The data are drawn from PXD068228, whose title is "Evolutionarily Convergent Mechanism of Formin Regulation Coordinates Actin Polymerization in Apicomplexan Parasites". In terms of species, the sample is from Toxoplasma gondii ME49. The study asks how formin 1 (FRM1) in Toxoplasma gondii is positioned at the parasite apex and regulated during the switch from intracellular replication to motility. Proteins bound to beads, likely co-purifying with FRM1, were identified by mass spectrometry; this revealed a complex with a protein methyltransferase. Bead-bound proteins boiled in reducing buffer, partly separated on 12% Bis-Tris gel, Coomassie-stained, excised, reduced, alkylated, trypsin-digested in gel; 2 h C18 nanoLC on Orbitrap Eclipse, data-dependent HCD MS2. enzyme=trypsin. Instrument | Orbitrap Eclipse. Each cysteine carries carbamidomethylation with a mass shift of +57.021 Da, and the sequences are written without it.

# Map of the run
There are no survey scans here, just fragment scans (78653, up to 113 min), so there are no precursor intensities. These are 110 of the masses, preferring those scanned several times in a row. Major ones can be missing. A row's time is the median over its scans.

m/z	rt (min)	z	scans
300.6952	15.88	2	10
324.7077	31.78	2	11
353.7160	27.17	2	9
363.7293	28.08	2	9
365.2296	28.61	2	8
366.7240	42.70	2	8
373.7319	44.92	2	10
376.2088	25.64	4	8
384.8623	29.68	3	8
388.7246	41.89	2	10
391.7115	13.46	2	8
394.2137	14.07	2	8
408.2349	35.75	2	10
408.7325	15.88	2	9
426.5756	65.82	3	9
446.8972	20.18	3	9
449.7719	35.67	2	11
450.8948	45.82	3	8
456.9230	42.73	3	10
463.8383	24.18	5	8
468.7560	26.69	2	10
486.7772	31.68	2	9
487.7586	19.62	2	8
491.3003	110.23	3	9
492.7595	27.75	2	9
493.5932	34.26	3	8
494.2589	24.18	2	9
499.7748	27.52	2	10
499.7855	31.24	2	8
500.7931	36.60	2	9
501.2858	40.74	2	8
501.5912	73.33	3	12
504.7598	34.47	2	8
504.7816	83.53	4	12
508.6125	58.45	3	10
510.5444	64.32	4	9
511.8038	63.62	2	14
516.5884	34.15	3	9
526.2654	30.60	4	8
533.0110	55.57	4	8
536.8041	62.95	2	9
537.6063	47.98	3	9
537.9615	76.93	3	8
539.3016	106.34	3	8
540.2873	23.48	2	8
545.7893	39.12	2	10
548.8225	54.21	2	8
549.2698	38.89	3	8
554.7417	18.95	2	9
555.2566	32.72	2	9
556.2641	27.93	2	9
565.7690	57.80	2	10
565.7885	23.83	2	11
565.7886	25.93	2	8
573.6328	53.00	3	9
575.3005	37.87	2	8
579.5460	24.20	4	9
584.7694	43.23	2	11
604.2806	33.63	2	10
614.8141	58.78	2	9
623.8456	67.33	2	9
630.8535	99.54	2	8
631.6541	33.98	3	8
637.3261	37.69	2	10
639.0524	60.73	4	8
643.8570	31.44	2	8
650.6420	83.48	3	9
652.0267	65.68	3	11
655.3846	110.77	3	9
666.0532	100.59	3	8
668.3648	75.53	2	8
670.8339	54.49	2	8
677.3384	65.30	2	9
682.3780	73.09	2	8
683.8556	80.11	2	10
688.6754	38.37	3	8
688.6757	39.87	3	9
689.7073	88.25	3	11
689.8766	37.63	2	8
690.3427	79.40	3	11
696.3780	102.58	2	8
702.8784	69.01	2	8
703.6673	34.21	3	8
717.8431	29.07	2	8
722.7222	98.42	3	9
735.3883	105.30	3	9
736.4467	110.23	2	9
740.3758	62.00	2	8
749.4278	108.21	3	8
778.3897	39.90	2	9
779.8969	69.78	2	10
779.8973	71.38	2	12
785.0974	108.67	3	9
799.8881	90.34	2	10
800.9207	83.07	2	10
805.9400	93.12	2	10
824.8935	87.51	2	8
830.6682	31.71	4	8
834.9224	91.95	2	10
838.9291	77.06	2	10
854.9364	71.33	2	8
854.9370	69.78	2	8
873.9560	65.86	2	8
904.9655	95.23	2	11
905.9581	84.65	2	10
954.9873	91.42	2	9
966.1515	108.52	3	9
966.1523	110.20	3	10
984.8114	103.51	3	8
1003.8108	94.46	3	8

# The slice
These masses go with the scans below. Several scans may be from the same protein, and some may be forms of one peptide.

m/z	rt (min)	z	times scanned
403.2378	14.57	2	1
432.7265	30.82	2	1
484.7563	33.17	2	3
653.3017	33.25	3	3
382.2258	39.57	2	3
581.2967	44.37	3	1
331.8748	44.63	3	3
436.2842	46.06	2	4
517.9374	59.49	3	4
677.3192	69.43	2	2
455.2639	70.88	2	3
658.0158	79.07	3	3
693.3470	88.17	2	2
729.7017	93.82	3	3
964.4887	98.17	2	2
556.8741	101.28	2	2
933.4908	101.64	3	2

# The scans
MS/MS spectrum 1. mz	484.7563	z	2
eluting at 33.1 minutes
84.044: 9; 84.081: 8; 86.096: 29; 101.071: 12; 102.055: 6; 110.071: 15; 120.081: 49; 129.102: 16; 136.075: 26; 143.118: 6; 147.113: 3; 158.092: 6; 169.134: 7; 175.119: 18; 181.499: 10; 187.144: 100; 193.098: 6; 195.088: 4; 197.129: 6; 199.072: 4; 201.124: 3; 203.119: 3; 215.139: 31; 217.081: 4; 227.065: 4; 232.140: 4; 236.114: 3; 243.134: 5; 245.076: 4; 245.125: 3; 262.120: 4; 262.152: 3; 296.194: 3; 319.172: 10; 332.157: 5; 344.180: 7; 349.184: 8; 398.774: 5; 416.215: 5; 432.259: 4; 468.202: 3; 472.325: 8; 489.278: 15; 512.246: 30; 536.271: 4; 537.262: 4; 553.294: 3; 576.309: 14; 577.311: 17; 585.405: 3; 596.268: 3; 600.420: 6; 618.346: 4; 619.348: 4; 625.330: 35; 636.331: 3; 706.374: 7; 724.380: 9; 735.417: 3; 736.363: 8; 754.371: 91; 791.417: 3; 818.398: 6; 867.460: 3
Assignments: {"a_2+": 187.144, "y_6+": 754.371, "y_5+": 625.330, "b_2+": 215.139, "y_4+": 512.246, "imm(L/I)": 86.096, "imm(Y)": 136.075, "y_1+": 175.119, "imm(E-H2O)": 84.044, "y_3+": 349.184, "y_6-H2O+": 736.363, "b_3+": 344.180, "b_2-H2O+": 197.129, "imm(E)": 102.055, "y_1-NH3+": 158.092, "int(LE)": 243.134, "y_3-NH3+": 332.157, "y_2-NH3+": 245.125, "y_2+": 262.152, "y_7+": 867.460}
Putative peptide: TLEIYSSR (almost certain)
Protein: Replication factor C subunit 5, putative (TGME49_273950, A0A125YX48)
Probably mixed in: EDFSGLSGR [z=2] - y_2+ 232.140, b_2+ 245.076, y_3+ 319.172, y_4+ 432.259, y_5+ 489.278, y_6+ 576.309

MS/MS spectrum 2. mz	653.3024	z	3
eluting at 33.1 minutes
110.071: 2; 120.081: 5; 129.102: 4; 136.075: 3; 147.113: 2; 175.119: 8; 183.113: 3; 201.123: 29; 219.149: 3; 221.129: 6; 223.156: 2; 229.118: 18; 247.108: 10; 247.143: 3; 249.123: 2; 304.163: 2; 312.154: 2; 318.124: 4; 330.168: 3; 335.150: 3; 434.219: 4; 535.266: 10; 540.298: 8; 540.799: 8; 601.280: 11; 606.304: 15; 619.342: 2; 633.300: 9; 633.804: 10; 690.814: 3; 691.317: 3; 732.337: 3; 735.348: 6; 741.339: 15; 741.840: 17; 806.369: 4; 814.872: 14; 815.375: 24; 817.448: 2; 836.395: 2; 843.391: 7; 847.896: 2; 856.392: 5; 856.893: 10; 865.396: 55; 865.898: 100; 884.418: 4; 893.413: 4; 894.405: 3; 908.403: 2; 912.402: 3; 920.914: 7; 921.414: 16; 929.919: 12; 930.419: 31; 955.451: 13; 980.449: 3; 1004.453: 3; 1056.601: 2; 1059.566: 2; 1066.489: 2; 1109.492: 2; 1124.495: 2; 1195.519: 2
Assignments: {"y_15++ M+1": 865.898, "y_15++": 865.396, "a_2+": 201.123, "y_14++ M+1": 815.375, "b_2+": 229.118, "y_13++ M+1": 741.840, "y_13++": 741.339, "y_5+": 606.304, "y_14++": 814.872, "y_16++": 929.919, "y_15-H2O++ M+1": 856.893, "y_4+": 535.266, "y_11++ M+1": 633.804, "y_11++": 633.300, "y_1+": 175.119, "y_16-H2O++": 920.914, "y_6+": 735.348, "int(TF-CO)": 221.129, "y_15-H2O++": 856.392, "imm(F)": 120.081, "y_8+": 893.413, "y_3+": 434.219, "y_2-NH3+": 318.124, "b_3+": 330.168, "y_12++ M+1": 691.317, "y_2+": 335.150, "y_9+": 980.449, "y_13-H2O++": 732.337, "y_12++": 690.814, "b_3-H2O+": 312.154, "y_10+": 1109.492, "y_7+": 836.395, "int(TF)": 249.123}
Putative peptide: VETFTDRESGTEATVCR (almost certain)
Protein: Replication factor C subunit 5, putative (TGME49_273950, A0A125YX48)

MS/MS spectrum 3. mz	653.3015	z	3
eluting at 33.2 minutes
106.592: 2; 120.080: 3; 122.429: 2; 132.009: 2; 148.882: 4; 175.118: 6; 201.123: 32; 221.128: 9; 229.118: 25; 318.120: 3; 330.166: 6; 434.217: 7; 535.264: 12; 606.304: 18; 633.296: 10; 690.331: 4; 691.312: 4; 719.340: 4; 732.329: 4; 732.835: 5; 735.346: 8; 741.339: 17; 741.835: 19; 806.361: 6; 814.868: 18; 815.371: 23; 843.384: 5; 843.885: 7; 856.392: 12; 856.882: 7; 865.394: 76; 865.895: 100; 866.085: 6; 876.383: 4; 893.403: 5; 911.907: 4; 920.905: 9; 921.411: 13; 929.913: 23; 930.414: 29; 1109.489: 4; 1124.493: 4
Same precursor as scan 2 and at about the same time. Shared peaks include that scan's y_6+, y_8+, y_10+, y_11++, y_13++, y_14++, y_15++ and y_16++.
Assignments: {"y_15++ M+1": 865.895, "y_15++": 865.394, "a_2+": 201.123, "y_16++ M+1": 930.414, "b_2+": 229.118, "y_14++ M+1": 815.371, "y_16++": 929.913, "y_13++ M+1": 741.835, "y_5+": 606.304, "y_14++": 814.868, "y_13++": 741.339, "y_16-NH3++": 921.411, "y_15-H2O++": 856.392, "y_4+": 535.264, "y_11++": 633.296, "y_16-H2O++": 920.905, "y_6+": 735.346, "y_15-NH3++": 856.882, "y_3+": 434.217, "y_14-NH3++": 806.361, "y_1+": 175.118, "b_3+": 330.166, "y_13-H2O++ M+1": 732.835, "y_8+": 893.403, "y_10+": 1109.489, "y_8-NH3+": 876.383, "y_13-H2O++": 732.329, "y_2-NH3+": 318.120, "imm(F)": 120.080}
Putative peptide: VETFTDRESGTEATVCR (almost certain)
Protein: Replication factor C subunit 5, putative (TGME49_273950, A0A125YX48)

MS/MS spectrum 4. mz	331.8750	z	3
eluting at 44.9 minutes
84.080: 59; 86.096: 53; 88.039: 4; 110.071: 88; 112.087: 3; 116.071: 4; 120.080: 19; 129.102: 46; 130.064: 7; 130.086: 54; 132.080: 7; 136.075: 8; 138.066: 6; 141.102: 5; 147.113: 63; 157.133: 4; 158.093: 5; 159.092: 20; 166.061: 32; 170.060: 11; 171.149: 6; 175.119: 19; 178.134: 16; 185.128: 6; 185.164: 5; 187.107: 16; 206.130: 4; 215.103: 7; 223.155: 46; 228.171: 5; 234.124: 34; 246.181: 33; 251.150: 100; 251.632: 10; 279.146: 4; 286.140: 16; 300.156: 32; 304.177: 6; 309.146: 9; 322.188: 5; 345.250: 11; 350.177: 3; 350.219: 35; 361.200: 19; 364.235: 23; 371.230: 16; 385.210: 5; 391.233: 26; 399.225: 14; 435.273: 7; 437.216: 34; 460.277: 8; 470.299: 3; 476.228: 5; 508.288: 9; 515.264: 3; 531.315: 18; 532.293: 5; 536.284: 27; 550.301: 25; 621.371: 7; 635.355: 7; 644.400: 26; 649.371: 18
Assignments: {"imm(H)": 110.071, "y_1+": 147.113, "imm(K-NH3)": 84.080, "y_1-NH3+": 130.086, "imm(L/I)": 86.096, "y_1-H2O+": 129.102, "b_3+": 350.219, "int(HLAD)": 437.216, "y_2+": 246.181, "int(LAD)": 300.156, "y_7++": 391.233, "y_6+": 644.400, "int(LHL)": 364.235, "y_5+": 531.315, "b_6+": 649.371, "int(ADV)": 286.140, "int(LADV)": 399.225, "y_3+": 345.250, "y_4+": 460.277, "a_6+": 621.371, "int(LHLA)": 435.273, "int(HLA)": 322.188, "int(ADVV)": 385.210, "a_2+": 185.164, "y_2-H2O+": 228.171, "imm(D)": 88.039}
Putative peptide: VLHLADVVK (almost certain)
Protein: Replication factor C subunit 5, putative (TGME49_273950, A0A125YX48)

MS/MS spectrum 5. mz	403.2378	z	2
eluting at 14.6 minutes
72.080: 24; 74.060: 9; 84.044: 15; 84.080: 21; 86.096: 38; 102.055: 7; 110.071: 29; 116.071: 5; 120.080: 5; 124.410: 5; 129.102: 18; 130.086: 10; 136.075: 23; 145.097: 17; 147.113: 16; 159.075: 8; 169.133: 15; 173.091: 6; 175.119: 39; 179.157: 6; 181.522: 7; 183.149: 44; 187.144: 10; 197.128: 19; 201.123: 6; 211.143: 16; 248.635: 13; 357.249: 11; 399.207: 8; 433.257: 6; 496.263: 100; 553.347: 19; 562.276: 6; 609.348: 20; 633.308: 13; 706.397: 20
Assignments: {"y_4+": 496.263, "int(PL-CO)": 183.149, "y_1+": 175.119, "imm(L/I)": 86.096, "imm(H)": 110.071, "imm(V)": 72.080, "y_5+": 609.348, "y_6+": 706.397, "b_2+": 197.128, "int(PL)": 211.143, "a_2+": 169.133, "y_4++": 248.635, "y_3+": 399.207}
Putative peptide: VPLPSHR (almost certain)
Protein: Replication factor C subunit 5, putative (TGME49_273950, A0A125YX48)

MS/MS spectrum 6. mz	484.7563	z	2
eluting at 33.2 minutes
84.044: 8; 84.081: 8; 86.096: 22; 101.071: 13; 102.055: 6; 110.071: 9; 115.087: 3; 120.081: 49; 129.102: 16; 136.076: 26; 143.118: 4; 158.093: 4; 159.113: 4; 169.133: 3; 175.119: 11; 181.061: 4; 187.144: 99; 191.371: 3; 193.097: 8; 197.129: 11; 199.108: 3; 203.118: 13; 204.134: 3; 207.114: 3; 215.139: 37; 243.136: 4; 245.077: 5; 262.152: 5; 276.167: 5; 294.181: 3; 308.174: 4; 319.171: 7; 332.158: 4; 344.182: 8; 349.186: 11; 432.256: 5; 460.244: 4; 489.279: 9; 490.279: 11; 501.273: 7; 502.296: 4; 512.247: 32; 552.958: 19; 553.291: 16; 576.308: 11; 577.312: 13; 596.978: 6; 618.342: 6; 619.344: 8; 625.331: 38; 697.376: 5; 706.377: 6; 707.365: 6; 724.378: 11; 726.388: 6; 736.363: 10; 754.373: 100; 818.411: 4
Same precursor as scan 1 and at about the same time. Shared peaks include scan 1's b_2+, b_3+, y_1+, y_2+, y_3+, y_4+, y_5+ and y_6+.
Assignments: {"y_6+": 754.373, "a_2+": 187.144, "y_5+": 625.331, "b_2+": 215.139, "y_4+": 512.247, "imm(Y)": 136.076, "imm(L/I)": 86.096, "b_2-H2O+": 197.129, "y_3+": 349.186, "y_1+": 175.119, "y_6-H2O+": 736.363, "b_3+": 344.182, "imm(E-H2O)": 84.044, "b_6+": 707.365, "imm(E)": 102.055, "y_2+": 262.152, "y_3-NH3+": 332.158, "int(LE)": 243.136, "y_1-NH3+": 158.093}
Putative peptide: TLEIYSSR (almost certain)
Protein: Replication factor C subunit 5, putative (TGME49_273950, A0A125YX48)
Probably mixed in: EDFSGLSGR [z=2] - b_2+ 245.077, y_3+ 319.171, y_4+ 432.256, y_5+ 489.279, y_6+ 576.308

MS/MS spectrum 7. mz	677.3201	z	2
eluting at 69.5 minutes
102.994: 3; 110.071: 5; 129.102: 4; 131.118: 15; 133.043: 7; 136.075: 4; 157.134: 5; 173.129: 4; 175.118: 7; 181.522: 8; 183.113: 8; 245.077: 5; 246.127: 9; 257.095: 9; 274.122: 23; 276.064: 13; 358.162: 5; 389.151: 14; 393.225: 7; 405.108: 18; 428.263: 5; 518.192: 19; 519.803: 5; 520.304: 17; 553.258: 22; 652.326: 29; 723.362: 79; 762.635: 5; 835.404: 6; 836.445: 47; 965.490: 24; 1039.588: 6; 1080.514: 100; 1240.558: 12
Assignments: {"y_9+": 1080.514, "y_6+": 723.362, "y_7+": 836.445, "y_5+": 652.326, "y_8+": 965.490, "b_2+": 274.122, "y_4+": 553.258, "b_4+": 518.192, "int(CDE)": 405.108, "b_3+": 389.151, "int(CD)": 276.064, "y_10+": 1240.558, "a_2+": 246.127, "y_3+": 393.225, "y_1+": 175.118, "imm(C(cam))": 133.043, "int(DEI)": 358.162, "int(DE)": 245.077}
Putative peptide: LCDEIAVCAFR (almost certain)
Protein: Replication factor C subunit 5, putative (TGME49_273950, A0A125YX48)

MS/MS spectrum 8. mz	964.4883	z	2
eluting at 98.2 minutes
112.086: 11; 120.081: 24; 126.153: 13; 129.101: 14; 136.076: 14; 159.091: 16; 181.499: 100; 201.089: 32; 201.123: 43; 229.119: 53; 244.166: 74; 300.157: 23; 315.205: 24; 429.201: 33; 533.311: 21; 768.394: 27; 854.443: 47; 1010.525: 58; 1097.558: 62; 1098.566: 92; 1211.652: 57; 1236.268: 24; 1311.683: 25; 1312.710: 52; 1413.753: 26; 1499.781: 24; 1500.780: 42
Assignments: {"y_2+": 244.166, "y_11+": 1097.558, "y_10+": 1010.525, "b_2+": 229.119, "y_8+": 854.443, "a_2+": 201.123, "y_15+ M+1": 1500.780, "b_4+": 429.201, "int(AE)": 201.089, "y_13+": 1311.683, "y_3+": 315.205, "y_15+": 1499.781, "imm(F)": 120.081, "b_3+": 300.157, "y_5+": 533.311}
Putative peptide: DIAESTTLSGVSSFFAAPK (almost certain)
Protein: Replication factor C subunit 5, putative (TGME49_273950, A0A125YX48)

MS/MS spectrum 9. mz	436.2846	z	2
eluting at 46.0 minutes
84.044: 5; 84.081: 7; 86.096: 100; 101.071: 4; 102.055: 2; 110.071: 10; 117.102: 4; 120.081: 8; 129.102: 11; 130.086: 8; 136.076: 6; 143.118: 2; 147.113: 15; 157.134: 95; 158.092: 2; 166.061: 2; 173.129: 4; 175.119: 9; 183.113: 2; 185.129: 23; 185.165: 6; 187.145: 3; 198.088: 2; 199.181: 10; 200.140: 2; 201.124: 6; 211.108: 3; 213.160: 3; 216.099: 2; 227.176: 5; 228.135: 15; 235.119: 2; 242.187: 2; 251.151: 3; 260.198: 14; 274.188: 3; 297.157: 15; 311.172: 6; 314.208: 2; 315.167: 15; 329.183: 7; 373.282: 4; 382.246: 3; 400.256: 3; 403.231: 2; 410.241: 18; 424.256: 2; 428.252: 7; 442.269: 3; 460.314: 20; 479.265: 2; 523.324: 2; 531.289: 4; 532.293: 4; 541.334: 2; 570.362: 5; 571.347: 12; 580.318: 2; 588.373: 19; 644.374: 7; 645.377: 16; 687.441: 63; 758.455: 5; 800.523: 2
Assignments: {"imm(L/I)": 86.096, "a_2+": 157.134, "y_6+": 687.441, "b_2+": 185.129, "y_4+": 460.314, "y_5+": 588.373, "int(VQ)": 228.135, "int(VQS-H2O)": 297.157, "int(VQS)": 315.167, "y_1+": 147.113, "y_2+": 260.198, "y_5-NH3+": 571.347, "y_1-H2O+": 129.102, "int(II-CO)": 199.181, "y_1-NH3+": 130.086, "int(IVQS)": 428.252, "int(QSI)": 329.183, "imm(K-NH3)": 84.081, "int(SI)": 201.124, "int(IV-CO)": 185.165, "int(QSI-H2O)": 311.172, "y_5-H2O+": 570.362, "imm(Q-NH3)": 84.044, "int(II)": 227.176, "y_3+": 373.282, "imm(Q)": 101.071, "int(SI-CO)": 173.129, "int(QSII)": 442.269, "int(IV)": 213.160, "y_2-H2O+": 242.187, "int(QS)": 216.099, "int(SII)": 314.208, "int(SI-H2O)": 183.113, "y_7+": 800.523, "int(QS-H2O)": 198.088, "int(VQ-CO)": 200.140}
Putative peptide: AIVQSIIK (almost certain)
Protein: Replication factor C subunit 5, putative (TGME49_273950, A0A125YX48)

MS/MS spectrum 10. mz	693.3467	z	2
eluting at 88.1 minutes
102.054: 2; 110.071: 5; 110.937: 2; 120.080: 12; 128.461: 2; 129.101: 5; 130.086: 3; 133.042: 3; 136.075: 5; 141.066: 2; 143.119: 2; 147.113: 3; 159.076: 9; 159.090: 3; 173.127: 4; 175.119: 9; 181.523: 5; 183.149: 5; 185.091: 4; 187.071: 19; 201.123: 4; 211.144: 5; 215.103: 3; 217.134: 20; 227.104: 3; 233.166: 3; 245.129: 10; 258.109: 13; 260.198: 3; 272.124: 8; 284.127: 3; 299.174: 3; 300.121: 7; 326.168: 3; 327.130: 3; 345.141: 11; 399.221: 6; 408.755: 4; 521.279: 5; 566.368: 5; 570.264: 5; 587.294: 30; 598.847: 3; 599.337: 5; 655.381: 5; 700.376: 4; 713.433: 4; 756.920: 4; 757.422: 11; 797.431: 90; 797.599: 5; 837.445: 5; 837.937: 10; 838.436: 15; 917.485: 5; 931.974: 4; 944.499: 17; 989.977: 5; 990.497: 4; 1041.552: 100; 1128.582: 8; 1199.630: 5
Assignments: {"y_8+": 1041.552, "y_6+": 797.431, "y_4+": 587.294, "int(PF-CO)": 217.134, "b_2+": 187.071, "y_7+": 944.499, "b_3+": 258.109, "imm(F)": 120.080, "b_4+": 345.141, "int(PF)": 245.129, "y_1+": 175.119, "a_2+": 159.076, "y_9+": 1128.582, "y_6++": 399.221, "y_10+": 1199.630, "y_8++": 521.279, "int(PL-CO)": 183.149, "int(PL)": 211.144, "y_4-NH3+": 570.264, "y_5+": 700.376, "int(SP)": 185.091, "b_4-H2O+": 327.130, "imm(W)": 159.090, "imm(E)": 102.054}
Putative peptide: GEASPFPLPWER (almost certain)
Protein: Replication factor C subunit 5, putative (TGME49_273950, A0A125YX48)

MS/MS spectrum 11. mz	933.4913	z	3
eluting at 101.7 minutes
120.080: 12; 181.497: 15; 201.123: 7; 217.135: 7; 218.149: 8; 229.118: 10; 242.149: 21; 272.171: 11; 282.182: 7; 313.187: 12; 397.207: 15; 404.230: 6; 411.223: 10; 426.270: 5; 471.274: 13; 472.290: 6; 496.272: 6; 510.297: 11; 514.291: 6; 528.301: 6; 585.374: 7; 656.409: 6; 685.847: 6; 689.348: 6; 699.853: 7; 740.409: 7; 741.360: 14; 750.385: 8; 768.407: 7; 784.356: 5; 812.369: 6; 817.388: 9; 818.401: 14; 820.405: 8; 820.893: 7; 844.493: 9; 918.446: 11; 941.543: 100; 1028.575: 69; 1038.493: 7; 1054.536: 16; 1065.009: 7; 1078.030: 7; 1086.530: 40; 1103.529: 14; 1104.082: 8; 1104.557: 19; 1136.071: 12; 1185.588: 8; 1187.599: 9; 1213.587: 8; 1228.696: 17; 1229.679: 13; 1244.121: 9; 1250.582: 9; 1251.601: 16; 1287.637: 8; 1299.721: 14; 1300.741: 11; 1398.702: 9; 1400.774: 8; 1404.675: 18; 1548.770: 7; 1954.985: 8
Assignments: {"y_9+": 941.543, "y_10+": 1028.575, "b_3+": 242.149, "y_12+": 1228.696, "b_12+": 1251.601, "y_13+": 1299.721, "b_14-H2O++": 741.360, "y_9++": 471.274, "imm(F)": 120.080, "b_4+": 313.187, "y_2+": 272.171, "y_8+": 844.493, "b_13+": 1398.702, "b_19+": 1954.985, "b_16-H2O++": 820.405, "y_14+": 1400.774, "b_16-NH3++": 820.893, "int(SL)": 201.123, "y_5+": 585.374, "b_13++": 699.853, "y_4+": 472.290, "y_6+": 656.409, "b_5+": 426.270}
Putative peptide: AGLALECLATHNFTASLSPSTALSLPR (almost certain)
Protein: Replication factor C subunit 5, putative (TGME49_273950, A0A125YX48)

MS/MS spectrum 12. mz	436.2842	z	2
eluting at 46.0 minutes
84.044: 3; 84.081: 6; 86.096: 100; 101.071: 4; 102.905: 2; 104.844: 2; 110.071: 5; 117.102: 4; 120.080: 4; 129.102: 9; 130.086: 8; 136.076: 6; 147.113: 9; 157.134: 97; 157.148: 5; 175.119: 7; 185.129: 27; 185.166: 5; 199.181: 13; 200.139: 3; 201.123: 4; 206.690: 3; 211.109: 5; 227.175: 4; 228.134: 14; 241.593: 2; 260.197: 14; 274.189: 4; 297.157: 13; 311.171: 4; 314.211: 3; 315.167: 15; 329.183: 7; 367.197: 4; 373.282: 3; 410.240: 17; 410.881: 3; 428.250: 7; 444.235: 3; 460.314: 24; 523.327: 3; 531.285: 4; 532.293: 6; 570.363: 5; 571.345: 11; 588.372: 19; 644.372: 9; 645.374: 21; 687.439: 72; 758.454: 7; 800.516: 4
The same precursor as scan 9 and at about the same time. Recurring here: that scan's b_2+, y_1+, y_2+, y_3+, y_4+, y_5+ and y_6+.
Assignments: {"imm(L/I)": 86.096, "a_2+": 157.134, "y_6+": 687.439, "b_2+": 185.129, "y_4+": 460.314, "y_5+": 588.372, "int(VQS)": 315.167, "y_2+": 260.197, "int(VQ)": 228.134, "int(II-CO)": 199.181, "int(VQS-H2O)": 297.157, "y_5-NH3+": 571.345, "y_1-H2O+": 129.102, "y_1+": 147.113, "y_1-NH3+": 130.086, "int(QSI)": 329.183, "int(IVQS)": 428.250, "imm(K-NH3)": 84.081, "y_5-H2O+": 570.363, "int(II)": 227.175, "int(QSI-H2O)": 311.171, "int(SI)": 201.123, "imm(Q)": 101.071, "int(SII)": 314.211, "int(VQ-CO)": 200.139, "imm(Q-NH3)": 84.044, "y_3+": 373.282}
Putative peptide: AIVQSIIK (almost certain)
Protein: Replication factor C subunit 5, putative (TGME49_273950, A0A125YX48)

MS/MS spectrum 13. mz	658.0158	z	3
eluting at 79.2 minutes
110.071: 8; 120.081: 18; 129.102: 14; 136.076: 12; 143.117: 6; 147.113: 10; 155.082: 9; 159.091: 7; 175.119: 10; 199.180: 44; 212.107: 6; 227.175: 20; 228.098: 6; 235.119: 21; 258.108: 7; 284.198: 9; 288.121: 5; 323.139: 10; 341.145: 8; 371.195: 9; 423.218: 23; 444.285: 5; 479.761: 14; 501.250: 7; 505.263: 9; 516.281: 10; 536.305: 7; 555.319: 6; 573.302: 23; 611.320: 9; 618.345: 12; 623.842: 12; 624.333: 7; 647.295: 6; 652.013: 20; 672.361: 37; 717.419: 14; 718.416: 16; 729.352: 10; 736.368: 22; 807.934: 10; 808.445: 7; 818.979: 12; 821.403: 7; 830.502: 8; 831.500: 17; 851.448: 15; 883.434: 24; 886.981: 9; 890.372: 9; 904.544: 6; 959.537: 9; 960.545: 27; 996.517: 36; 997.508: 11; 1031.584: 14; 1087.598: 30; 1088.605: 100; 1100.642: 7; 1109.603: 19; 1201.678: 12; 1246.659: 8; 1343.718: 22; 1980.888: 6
Assignments: {"int(LL-CO)": 199.180, "y_13++": 672.361, "y_10+": 996.517, "y_9+": 883.434, "y_7+": 573.302, "b_9-H2O++": 423.218, "y_13+": 1343.718, "y_8+": 736.368, "int(PH)": 235.119, "p-H2O+++": 652.013, "int(LL)": 227.175, "y_11+": 1109.603, "imm(F)": 120.081, "y_17++": 851.448, "b_10-H2O++": 479.761, "y_1-H2O+": 129.102, "imm(Y)": 136.076, "y_12++": 623.842, "y_6+": 516.281, "y_16++": 807.934, "y_1+": 147.113, "int(GP)": 155.082, "b_7-H2O+": 611.320, "y_18++": 886.981, "b_4-NH3+": 341.145, "imm(H)": 110.071, "y_12+": 1246.659, "b_11-H2O++": 536.305}
Putative peptide: QAASASLPHLLFYGPTGGGK (almost certain)
Protein: Replication factor C subunit 5, putative (TGME49_273950, A0A125YX48)

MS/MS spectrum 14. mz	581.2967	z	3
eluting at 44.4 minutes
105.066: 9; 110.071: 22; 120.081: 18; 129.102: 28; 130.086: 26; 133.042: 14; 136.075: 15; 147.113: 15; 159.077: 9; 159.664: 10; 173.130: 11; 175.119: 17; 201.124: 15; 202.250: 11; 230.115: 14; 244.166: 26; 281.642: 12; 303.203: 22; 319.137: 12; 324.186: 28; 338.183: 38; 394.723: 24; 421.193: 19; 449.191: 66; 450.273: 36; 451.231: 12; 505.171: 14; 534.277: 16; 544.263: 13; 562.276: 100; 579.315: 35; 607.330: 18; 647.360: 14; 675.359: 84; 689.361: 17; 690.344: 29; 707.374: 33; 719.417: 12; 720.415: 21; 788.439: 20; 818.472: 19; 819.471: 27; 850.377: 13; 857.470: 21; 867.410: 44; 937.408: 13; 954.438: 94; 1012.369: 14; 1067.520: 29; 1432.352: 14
Assignments: {"b_5+": 562.276, "y_8+": 954.438, "b_6+": 675.359, "b_4+": 449.191, "y_7+": 867.410, "b_6++": 338.183, "y_4+": 450.273, "y_5+": 579.315, "y_6+": 707.374, "y_6-NH3+": 690.344, "y_9+": 1067.520, "y_1-H2O+": 129.102, "y_1-NH3+": 130.086, "b_7++": 394.723, "imm(H)": 110.071, "y_3+": 303.203, "b_8-H2O+": 857.470, "b_7+": 788.439, "a_4+": 421.193, "imm(F)": 120.081, "y_6-H2O+": 689.361, "a_5+": 534.277, "int(LS)": 201.124, "y_1+": 147.113, "imm(C(cam))": 133.042, "a_6+": 647.360, "int(SCQE)": 505.171, "y_8-NH3+": 937.408, "b_5-H2O+": 544.263, "y_7-NH3+": 850.377, "b_5++": 281.642, "int(LS-CO)": 173.130}
Putative peptide: SSHHILLSCQEFGVK (almost certain)
Protein: Replication factor C subunit 5, putative (TGME49_273950, A0A125YX48)

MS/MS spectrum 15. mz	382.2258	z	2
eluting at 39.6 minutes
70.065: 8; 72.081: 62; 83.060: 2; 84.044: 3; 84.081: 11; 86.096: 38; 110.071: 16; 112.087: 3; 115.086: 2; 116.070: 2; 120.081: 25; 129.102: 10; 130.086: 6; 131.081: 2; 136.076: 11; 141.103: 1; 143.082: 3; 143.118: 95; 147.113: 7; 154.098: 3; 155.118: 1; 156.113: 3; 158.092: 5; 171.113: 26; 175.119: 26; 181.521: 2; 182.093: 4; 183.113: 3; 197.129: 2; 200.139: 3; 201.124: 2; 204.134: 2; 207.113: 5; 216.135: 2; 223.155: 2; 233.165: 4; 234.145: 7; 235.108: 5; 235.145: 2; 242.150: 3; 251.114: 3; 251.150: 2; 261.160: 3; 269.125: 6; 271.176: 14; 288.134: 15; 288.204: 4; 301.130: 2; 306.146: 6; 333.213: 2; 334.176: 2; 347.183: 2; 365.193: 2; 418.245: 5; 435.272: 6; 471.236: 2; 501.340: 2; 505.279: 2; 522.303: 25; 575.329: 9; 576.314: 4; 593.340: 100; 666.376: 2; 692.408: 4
Assignments: {"y_5+": 593.340, "a_2+": 143.118, "imm(V)": 72.081, "imm(L/I)": 86.096, "b_2+": 171.113, "y_1+": 175.119, "y_4+": 522.303, "imm(F)": 120.081, "int(ASF-H2O)": 288.134, "y_2-NH3+": 271.176, "y_5-H2O+": 575.329, "y_3+": 435.272, "int(ASF)": 306.146, "y_1-NH3+": 158.092, "int(SF)": 235.108, "int(SF-CO)": 207.113, "y_3-NH3+": 418.245, "int(FL-CO)": 233.165, "y_6+": 692.408, "y_2+": 288.204, "y_5-NH3+": 576.314, "int(FL)": 261.160, "imm(R-NH3)": 112.087, "b_3+": 242.150, "y_4-NH3+": 505.279}
Putative peptide: AVASFLR (almost certain)
Protein: Replication factor C subunit 5, putative (TGME49_273950, A0A125YX48)

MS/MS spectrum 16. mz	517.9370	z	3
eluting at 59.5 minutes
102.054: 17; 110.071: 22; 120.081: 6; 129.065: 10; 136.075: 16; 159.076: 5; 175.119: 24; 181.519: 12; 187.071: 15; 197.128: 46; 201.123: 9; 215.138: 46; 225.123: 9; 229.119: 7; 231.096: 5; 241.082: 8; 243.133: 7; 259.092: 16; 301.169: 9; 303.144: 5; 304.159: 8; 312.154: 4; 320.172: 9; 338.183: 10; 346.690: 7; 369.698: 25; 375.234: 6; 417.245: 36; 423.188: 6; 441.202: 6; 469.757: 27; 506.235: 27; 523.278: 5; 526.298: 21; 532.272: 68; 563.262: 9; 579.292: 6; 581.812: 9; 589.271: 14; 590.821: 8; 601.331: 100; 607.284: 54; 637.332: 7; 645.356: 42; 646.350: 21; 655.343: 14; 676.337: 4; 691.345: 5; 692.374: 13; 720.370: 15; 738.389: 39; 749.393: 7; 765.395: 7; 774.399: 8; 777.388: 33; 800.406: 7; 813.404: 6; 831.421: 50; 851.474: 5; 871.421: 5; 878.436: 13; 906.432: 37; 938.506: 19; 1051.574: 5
Assignments: {"y_5+": 601.331, "a_2+": 215.138, "y_6+": 738.389, "y_8++": 469.757, "y_6++": 369.698, "y_1+": 175.119, "imm(H)": 110.071, "y_9++": 526.298, "y_8+": 938.506, "a_1+": 102.054, "y_11++": 655.343, "int(SIH)": 338.183, "int(SIH-H2O)": 320.172, "b_2-H2O+": 225.123, "y_10-H2O++": 581.812, "y_5++": 301.169, "y_10++": 590.821, "b_2+": 243.133, "y_3+": 375.234, "y_7+": 851.474}
Putative peptide: EIEELSIHPEISR (almost certain)
Protein: Replication factor C subunit 5, putative (TGME49_273950, A0A125YX48)

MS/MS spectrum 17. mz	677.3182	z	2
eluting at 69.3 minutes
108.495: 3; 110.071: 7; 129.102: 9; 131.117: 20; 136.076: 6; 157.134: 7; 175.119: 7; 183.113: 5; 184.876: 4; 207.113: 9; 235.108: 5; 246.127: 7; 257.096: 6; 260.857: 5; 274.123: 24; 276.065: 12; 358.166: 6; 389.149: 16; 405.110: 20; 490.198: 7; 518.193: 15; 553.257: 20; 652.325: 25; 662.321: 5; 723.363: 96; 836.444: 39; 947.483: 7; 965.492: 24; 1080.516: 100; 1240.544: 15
The same precursor as scan 7 and at about the same time. Shared peaks include scan 7's y_1+, y_4+, y_5+, y_6+, y_7+, y_8+, y_9+ and y_10+.
Assignments: {"y_9+": 1080.516, "y_6+": 723.363, "y_7+": 836.444, "y_5+": 652.325, "y_8+": 965.492, "b_2+": 274.123, "int(CDE)": 405.110, "y_4+": 553.257, "b_3+": 389.149, "y_10+": 1240.544, "b_4+": 518.193, "int(CD)": 276.065, "y_1+": 175.119, "a_2+": 246.127, "a_4+": 490.198, "y_8-H2O+": 947.483}
Putative peptide: LCDEIAVCAFR (almost certain)
Protein: Replication factor C subunit 5, putative (TGME49_273950, A0A125YX48)

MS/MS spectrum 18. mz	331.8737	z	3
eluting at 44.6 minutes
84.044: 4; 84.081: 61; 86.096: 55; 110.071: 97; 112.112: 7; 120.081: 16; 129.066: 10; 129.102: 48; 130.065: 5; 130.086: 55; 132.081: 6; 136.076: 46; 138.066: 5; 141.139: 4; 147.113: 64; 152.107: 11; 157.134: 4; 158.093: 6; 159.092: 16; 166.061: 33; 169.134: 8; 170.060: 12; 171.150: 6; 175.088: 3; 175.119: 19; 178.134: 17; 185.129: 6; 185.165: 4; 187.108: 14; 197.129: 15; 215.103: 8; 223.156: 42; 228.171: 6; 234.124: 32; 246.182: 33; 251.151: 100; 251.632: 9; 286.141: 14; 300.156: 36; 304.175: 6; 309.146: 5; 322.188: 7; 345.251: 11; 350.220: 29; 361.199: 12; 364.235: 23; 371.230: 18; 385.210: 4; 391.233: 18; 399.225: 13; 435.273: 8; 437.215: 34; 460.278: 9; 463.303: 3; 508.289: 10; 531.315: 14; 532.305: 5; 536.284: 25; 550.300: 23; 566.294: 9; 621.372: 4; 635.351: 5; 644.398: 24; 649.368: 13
The same precursor as scan 4 and at about the same time. The peaks in common include that scan's b_6+, y_1+, y_2+, y_3+, y_4+, y_5+, y_6+ and y_7++.
Assignments: {"imm(H)": 110.071, "y_1+": 147.113, "imm(K-NH3)": 84.081, "imm(L/I)": 86.096, "y_1-NH3+": 130.086, "y_1-H2O+": 129.102, "int(LAD)": 300.156, "int(HLAD)": 437.215, "y_2+": 246.182, "b_3+": 350.220, "y_6+": 644.398, "int(LHL)": 364.235, "y_7++": 391.233, "y_5+": 531.315, "int(ADV)": 286.141, "int(LADV)": 399.225, "b_6+": 649.368, "y_3+": 345.251, "y_4+": 460.278, "int(LHLA)": 435.273, "int(HLA)": 322.188, "y_2-H2O+": 228.171, "a_6+": 621.372, "int(ADVV)": 385.210, "a_2+": 185.165, "b_4+": 463.303}
Putative peptide: VLHLADVVK (almost certain)
Protein: Replication factor C subunit 5, putative (TGME49_273950, A0A125YX48)

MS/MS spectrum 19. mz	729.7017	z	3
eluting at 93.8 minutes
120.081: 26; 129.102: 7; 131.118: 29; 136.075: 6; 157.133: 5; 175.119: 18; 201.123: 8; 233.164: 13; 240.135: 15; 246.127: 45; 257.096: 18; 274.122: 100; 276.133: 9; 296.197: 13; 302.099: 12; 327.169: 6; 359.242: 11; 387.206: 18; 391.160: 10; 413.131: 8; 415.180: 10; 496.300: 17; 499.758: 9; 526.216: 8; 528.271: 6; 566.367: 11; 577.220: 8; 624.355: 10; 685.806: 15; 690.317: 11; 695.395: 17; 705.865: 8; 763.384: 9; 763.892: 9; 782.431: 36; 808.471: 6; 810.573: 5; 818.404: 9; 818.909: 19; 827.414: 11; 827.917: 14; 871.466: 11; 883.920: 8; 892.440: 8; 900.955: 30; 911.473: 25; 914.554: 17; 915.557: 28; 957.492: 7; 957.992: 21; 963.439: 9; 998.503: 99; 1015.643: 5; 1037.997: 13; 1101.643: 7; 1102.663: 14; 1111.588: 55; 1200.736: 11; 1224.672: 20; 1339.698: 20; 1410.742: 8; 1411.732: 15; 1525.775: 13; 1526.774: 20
Assignments: {"b_2+": 274.122, "y_9+": 998.503, "y_10+": 1111.588, "a_2+": 246.127, "y_7+": 782.431, "y_16++": 900.955, "imm(F)": 120.081, "y_8+": 911.473, "y_11+": 1224.672, "y_14+ M+1": 1526.774, "y_12+": 1339.698, "y_15-NH3++": 818.909, "y_1+": 175.119, "b_3+": 387.206, "y_4+": 496.300, "y_6+": 695.395, "y_15++ M+1": 827.917, "y_14+": 1525.775, "int(DAD)": 302.099, "y_3+": 359.242, "y_15++": 827.414, "int(FQD)": 391.160, "y_5+": 624.355, "y_15-H2O++": 818.404, "y_14++ M+1": 763.892, "y_9++": 499.758, "y_14++": 763.384, "int(FQ)": 276.133, "y_13+": 1410.742, "y_16-NH3++": 892.440, "y_13++": 705.865, "int(LS)": 201.123, "y_17++": 957.492}
Putative peptide: ICIFQDADLLSESAQHALR (almost certain)
Protein: Replication factor C subunit 5, putative (TGME49_273950, A0A125YX48)

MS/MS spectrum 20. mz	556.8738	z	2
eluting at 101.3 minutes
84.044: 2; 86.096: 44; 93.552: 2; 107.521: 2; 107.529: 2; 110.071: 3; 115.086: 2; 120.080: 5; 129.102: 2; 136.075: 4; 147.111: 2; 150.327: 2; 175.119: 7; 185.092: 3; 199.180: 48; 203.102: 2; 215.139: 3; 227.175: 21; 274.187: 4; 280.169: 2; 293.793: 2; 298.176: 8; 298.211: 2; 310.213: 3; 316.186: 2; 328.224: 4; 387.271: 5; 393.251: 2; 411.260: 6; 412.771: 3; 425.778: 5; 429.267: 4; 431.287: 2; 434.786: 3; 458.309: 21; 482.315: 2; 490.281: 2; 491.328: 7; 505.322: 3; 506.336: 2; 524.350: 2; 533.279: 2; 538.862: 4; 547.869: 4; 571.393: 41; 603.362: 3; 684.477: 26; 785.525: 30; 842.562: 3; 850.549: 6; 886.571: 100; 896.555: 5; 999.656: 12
Assignments: {"y_8+": 886.571, "a_2+": 199.180, "imm(L/I)": 86.096, "y_5+": 571.393, "y_7+": 785.525, "y_6+": 684.477, "y_4+": 458.309, "b_2+": 227.175, "y_9+": 999.656, "int(LTT-H2O)": 298.176, "y_9-H2O++": 491.328, "y_1+": 175.119, "b_4-H2O+": 411.260, "y_3+": 387.271, "y_2+": 274.187, "p-H2O++": 547.869, "b_3+": 328.224, "b_4+": 429.267, "int(TT-H2O)": 185.092, "b_3-H2O+": 310.213, "int(LT)": 215.139, "y_8-H2O++": 434.786, "int(LTT)": 316.186, "int(LLA)": 298.211, "int(TT)": 203.102, "b_5-H2O+": 524.350}
Putative peptide: LLTTLLALVR (almost certain)
Protein: Replication factor C subunit 5, putative (TGME49_273950, A0A125YX48)

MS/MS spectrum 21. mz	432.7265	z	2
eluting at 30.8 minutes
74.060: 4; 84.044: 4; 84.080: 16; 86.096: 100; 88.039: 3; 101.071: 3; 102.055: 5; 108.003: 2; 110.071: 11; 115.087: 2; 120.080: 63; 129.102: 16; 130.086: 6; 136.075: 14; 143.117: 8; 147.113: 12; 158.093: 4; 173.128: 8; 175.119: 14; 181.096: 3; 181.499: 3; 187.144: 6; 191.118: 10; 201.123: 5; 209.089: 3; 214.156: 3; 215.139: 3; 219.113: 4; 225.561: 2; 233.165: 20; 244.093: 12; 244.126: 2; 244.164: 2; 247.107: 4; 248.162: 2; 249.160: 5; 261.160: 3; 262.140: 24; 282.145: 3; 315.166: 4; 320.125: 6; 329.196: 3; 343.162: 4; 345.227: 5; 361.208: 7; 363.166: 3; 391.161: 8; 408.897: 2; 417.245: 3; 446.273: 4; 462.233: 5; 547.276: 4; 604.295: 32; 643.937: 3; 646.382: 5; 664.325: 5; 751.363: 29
Assignments: {"imm(L/I)": 86.096, "imm(F)": 120.080, "y_6+": 604.295, "y_7+": 751.363, "y_2+": 262.140, "a_2+": 233.165, "y_1-H2O+": 129.102, "imm(K-NH3)": 84.080, "int(GDA)": 244.093, "y_1+": 147.113, "int(FGDA)": 391.161, "y_3+": 361.208, "y_1-NH3+": 130.086, "int(FGD)": 320.125, "int(GDAV)": 343.162, "y_5+": 547.276, "b_2+": 261.160, "imm(D)": 88.039, "y_2-H2O+": 244.126}
Putative peptide: IFGDAVDK (almost certain)
Protein: Replication factor C subunit 5, putative (TGME49_273950, A0A125YX48)

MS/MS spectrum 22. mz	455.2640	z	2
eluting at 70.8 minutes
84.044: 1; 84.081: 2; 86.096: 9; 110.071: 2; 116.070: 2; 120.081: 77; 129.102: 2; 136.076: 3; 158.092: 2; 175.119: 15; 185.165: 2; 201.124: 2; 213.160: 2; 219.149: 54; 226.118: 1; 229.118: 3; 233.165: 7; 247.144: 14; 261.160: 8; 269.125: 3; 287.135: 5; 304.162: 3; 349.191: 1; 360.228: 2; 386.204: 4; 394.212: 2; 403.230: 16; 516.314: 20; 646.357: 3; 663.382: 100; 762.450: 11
Assignments: {"y_5+": 663.382, "imm(F)": 120.081, "a_2+": 219.149, "y_4+": 516.314, "y_3+": 403.230, "y_1+": 175.119, "b_2+": 247.144, "y_6+": 762.450, "imm(L/I)": 86.096, "int(FL)": 261.160, "int(FL-CO)": 233.165, "y_2-NH3+": 287.135, "y_3-NH3+": 386.204, "int(VE)": 229.118, "y_2+": 304.162, "y_5-NH3+": 646.357, "int(VFL)": 360.228, "y_1-NH3+": 158.092, "int(LV)": 213.160, "int(VE-CO)": 201.124, "b_3+": 394.212, "int(LV-CO)": 185.165, "imm(E-H2O)": 84.044}
Putative peptide: FVFLVER (almost certain)
Protein: Replication factor C subunit 5, putative (TGME49_273950, A0A125YX48)

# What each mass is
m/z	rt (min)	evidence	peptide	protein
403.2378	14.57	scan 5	VPLPSHR	Replication factor C subunit 5, putative (A0A125YX48)
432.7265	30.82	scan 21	IFGDAVDK	Replication factor C subunit 5, putative (A0A125YX48)
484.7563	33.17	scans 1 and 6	TLEIYSSR	Replication factor C subunit 5, putative (A0A125YX48)
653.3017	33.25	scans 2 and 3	VETFTDRESGTEATVCR	Replication factor C subunit 5, putative (A0A125YX48)
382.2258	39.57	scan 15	AVASFLR	Replication factor C subunit 5, putative (A0A125YX48)
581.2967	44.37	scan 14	SSHHILLSCQEFGVK	Replication factor C subunit 5, putative (A0A125YX48)
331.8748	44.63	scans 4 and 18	VLHLADVVK	Replication factor C subunit 5, putative (A0A125YX48)
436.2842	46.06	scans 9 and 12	AIVQSIIK	Replication factor C subunit 5, putative (A0A125YX48)
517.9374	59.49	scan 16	EIEELSIHPEISR	Replication factor C subunit 5, putative (A0A125YX48)
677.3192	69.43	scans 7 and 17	LCDEIAVCAFR	Replication factor C subunit 5, putative (A0A125YX48)
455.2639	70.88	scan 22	FVFLVER	Replication factor C subunit 5, putative (A0A125YX48)
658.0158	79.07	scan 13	QAASASLPHLLFYGPTGGGK	Replication factor C subunit 5, putative (A0A125YX48)
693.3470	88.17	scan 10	GEASPFPLPWER	Replication factor C subunit 5, putative (A0A125YX48)
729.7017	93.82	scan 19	ICIFQDADLLSESAQHALR	Replication factor C subunit 5, putative (A0A125YX48)
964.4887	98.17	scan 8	DIAESTTLSGVSSFFAAPK	Replication factor C subunit 5, putative (A0A125YX48)
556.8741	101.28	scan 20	LLTTLLALVR	Replication factor C subunit 5, putative (A0A125YX48)
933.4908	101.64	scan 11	AGLALECLATHNFTASLSPSTALSLPR	Replication factor C subunit 5, putative (A0A125YX48)

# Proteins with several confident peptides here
- Scans 1, 2, 3, 4, 5, 6, 7, 8, 9, 10, 11, 12, 13, 14, 15, 16, 17, 18, 19, 20, 21 and 22: 17 peptides of Replication factor C subunit 5, putative (TGME49_273950, A0A125YX48). These scans cover residues 11-23, 28-47, 58-65, 68-99, 102-128, 137-155, 157-164, 167-173, 190-203, 235-284, 315-324 and 386-394 of its 396 residues.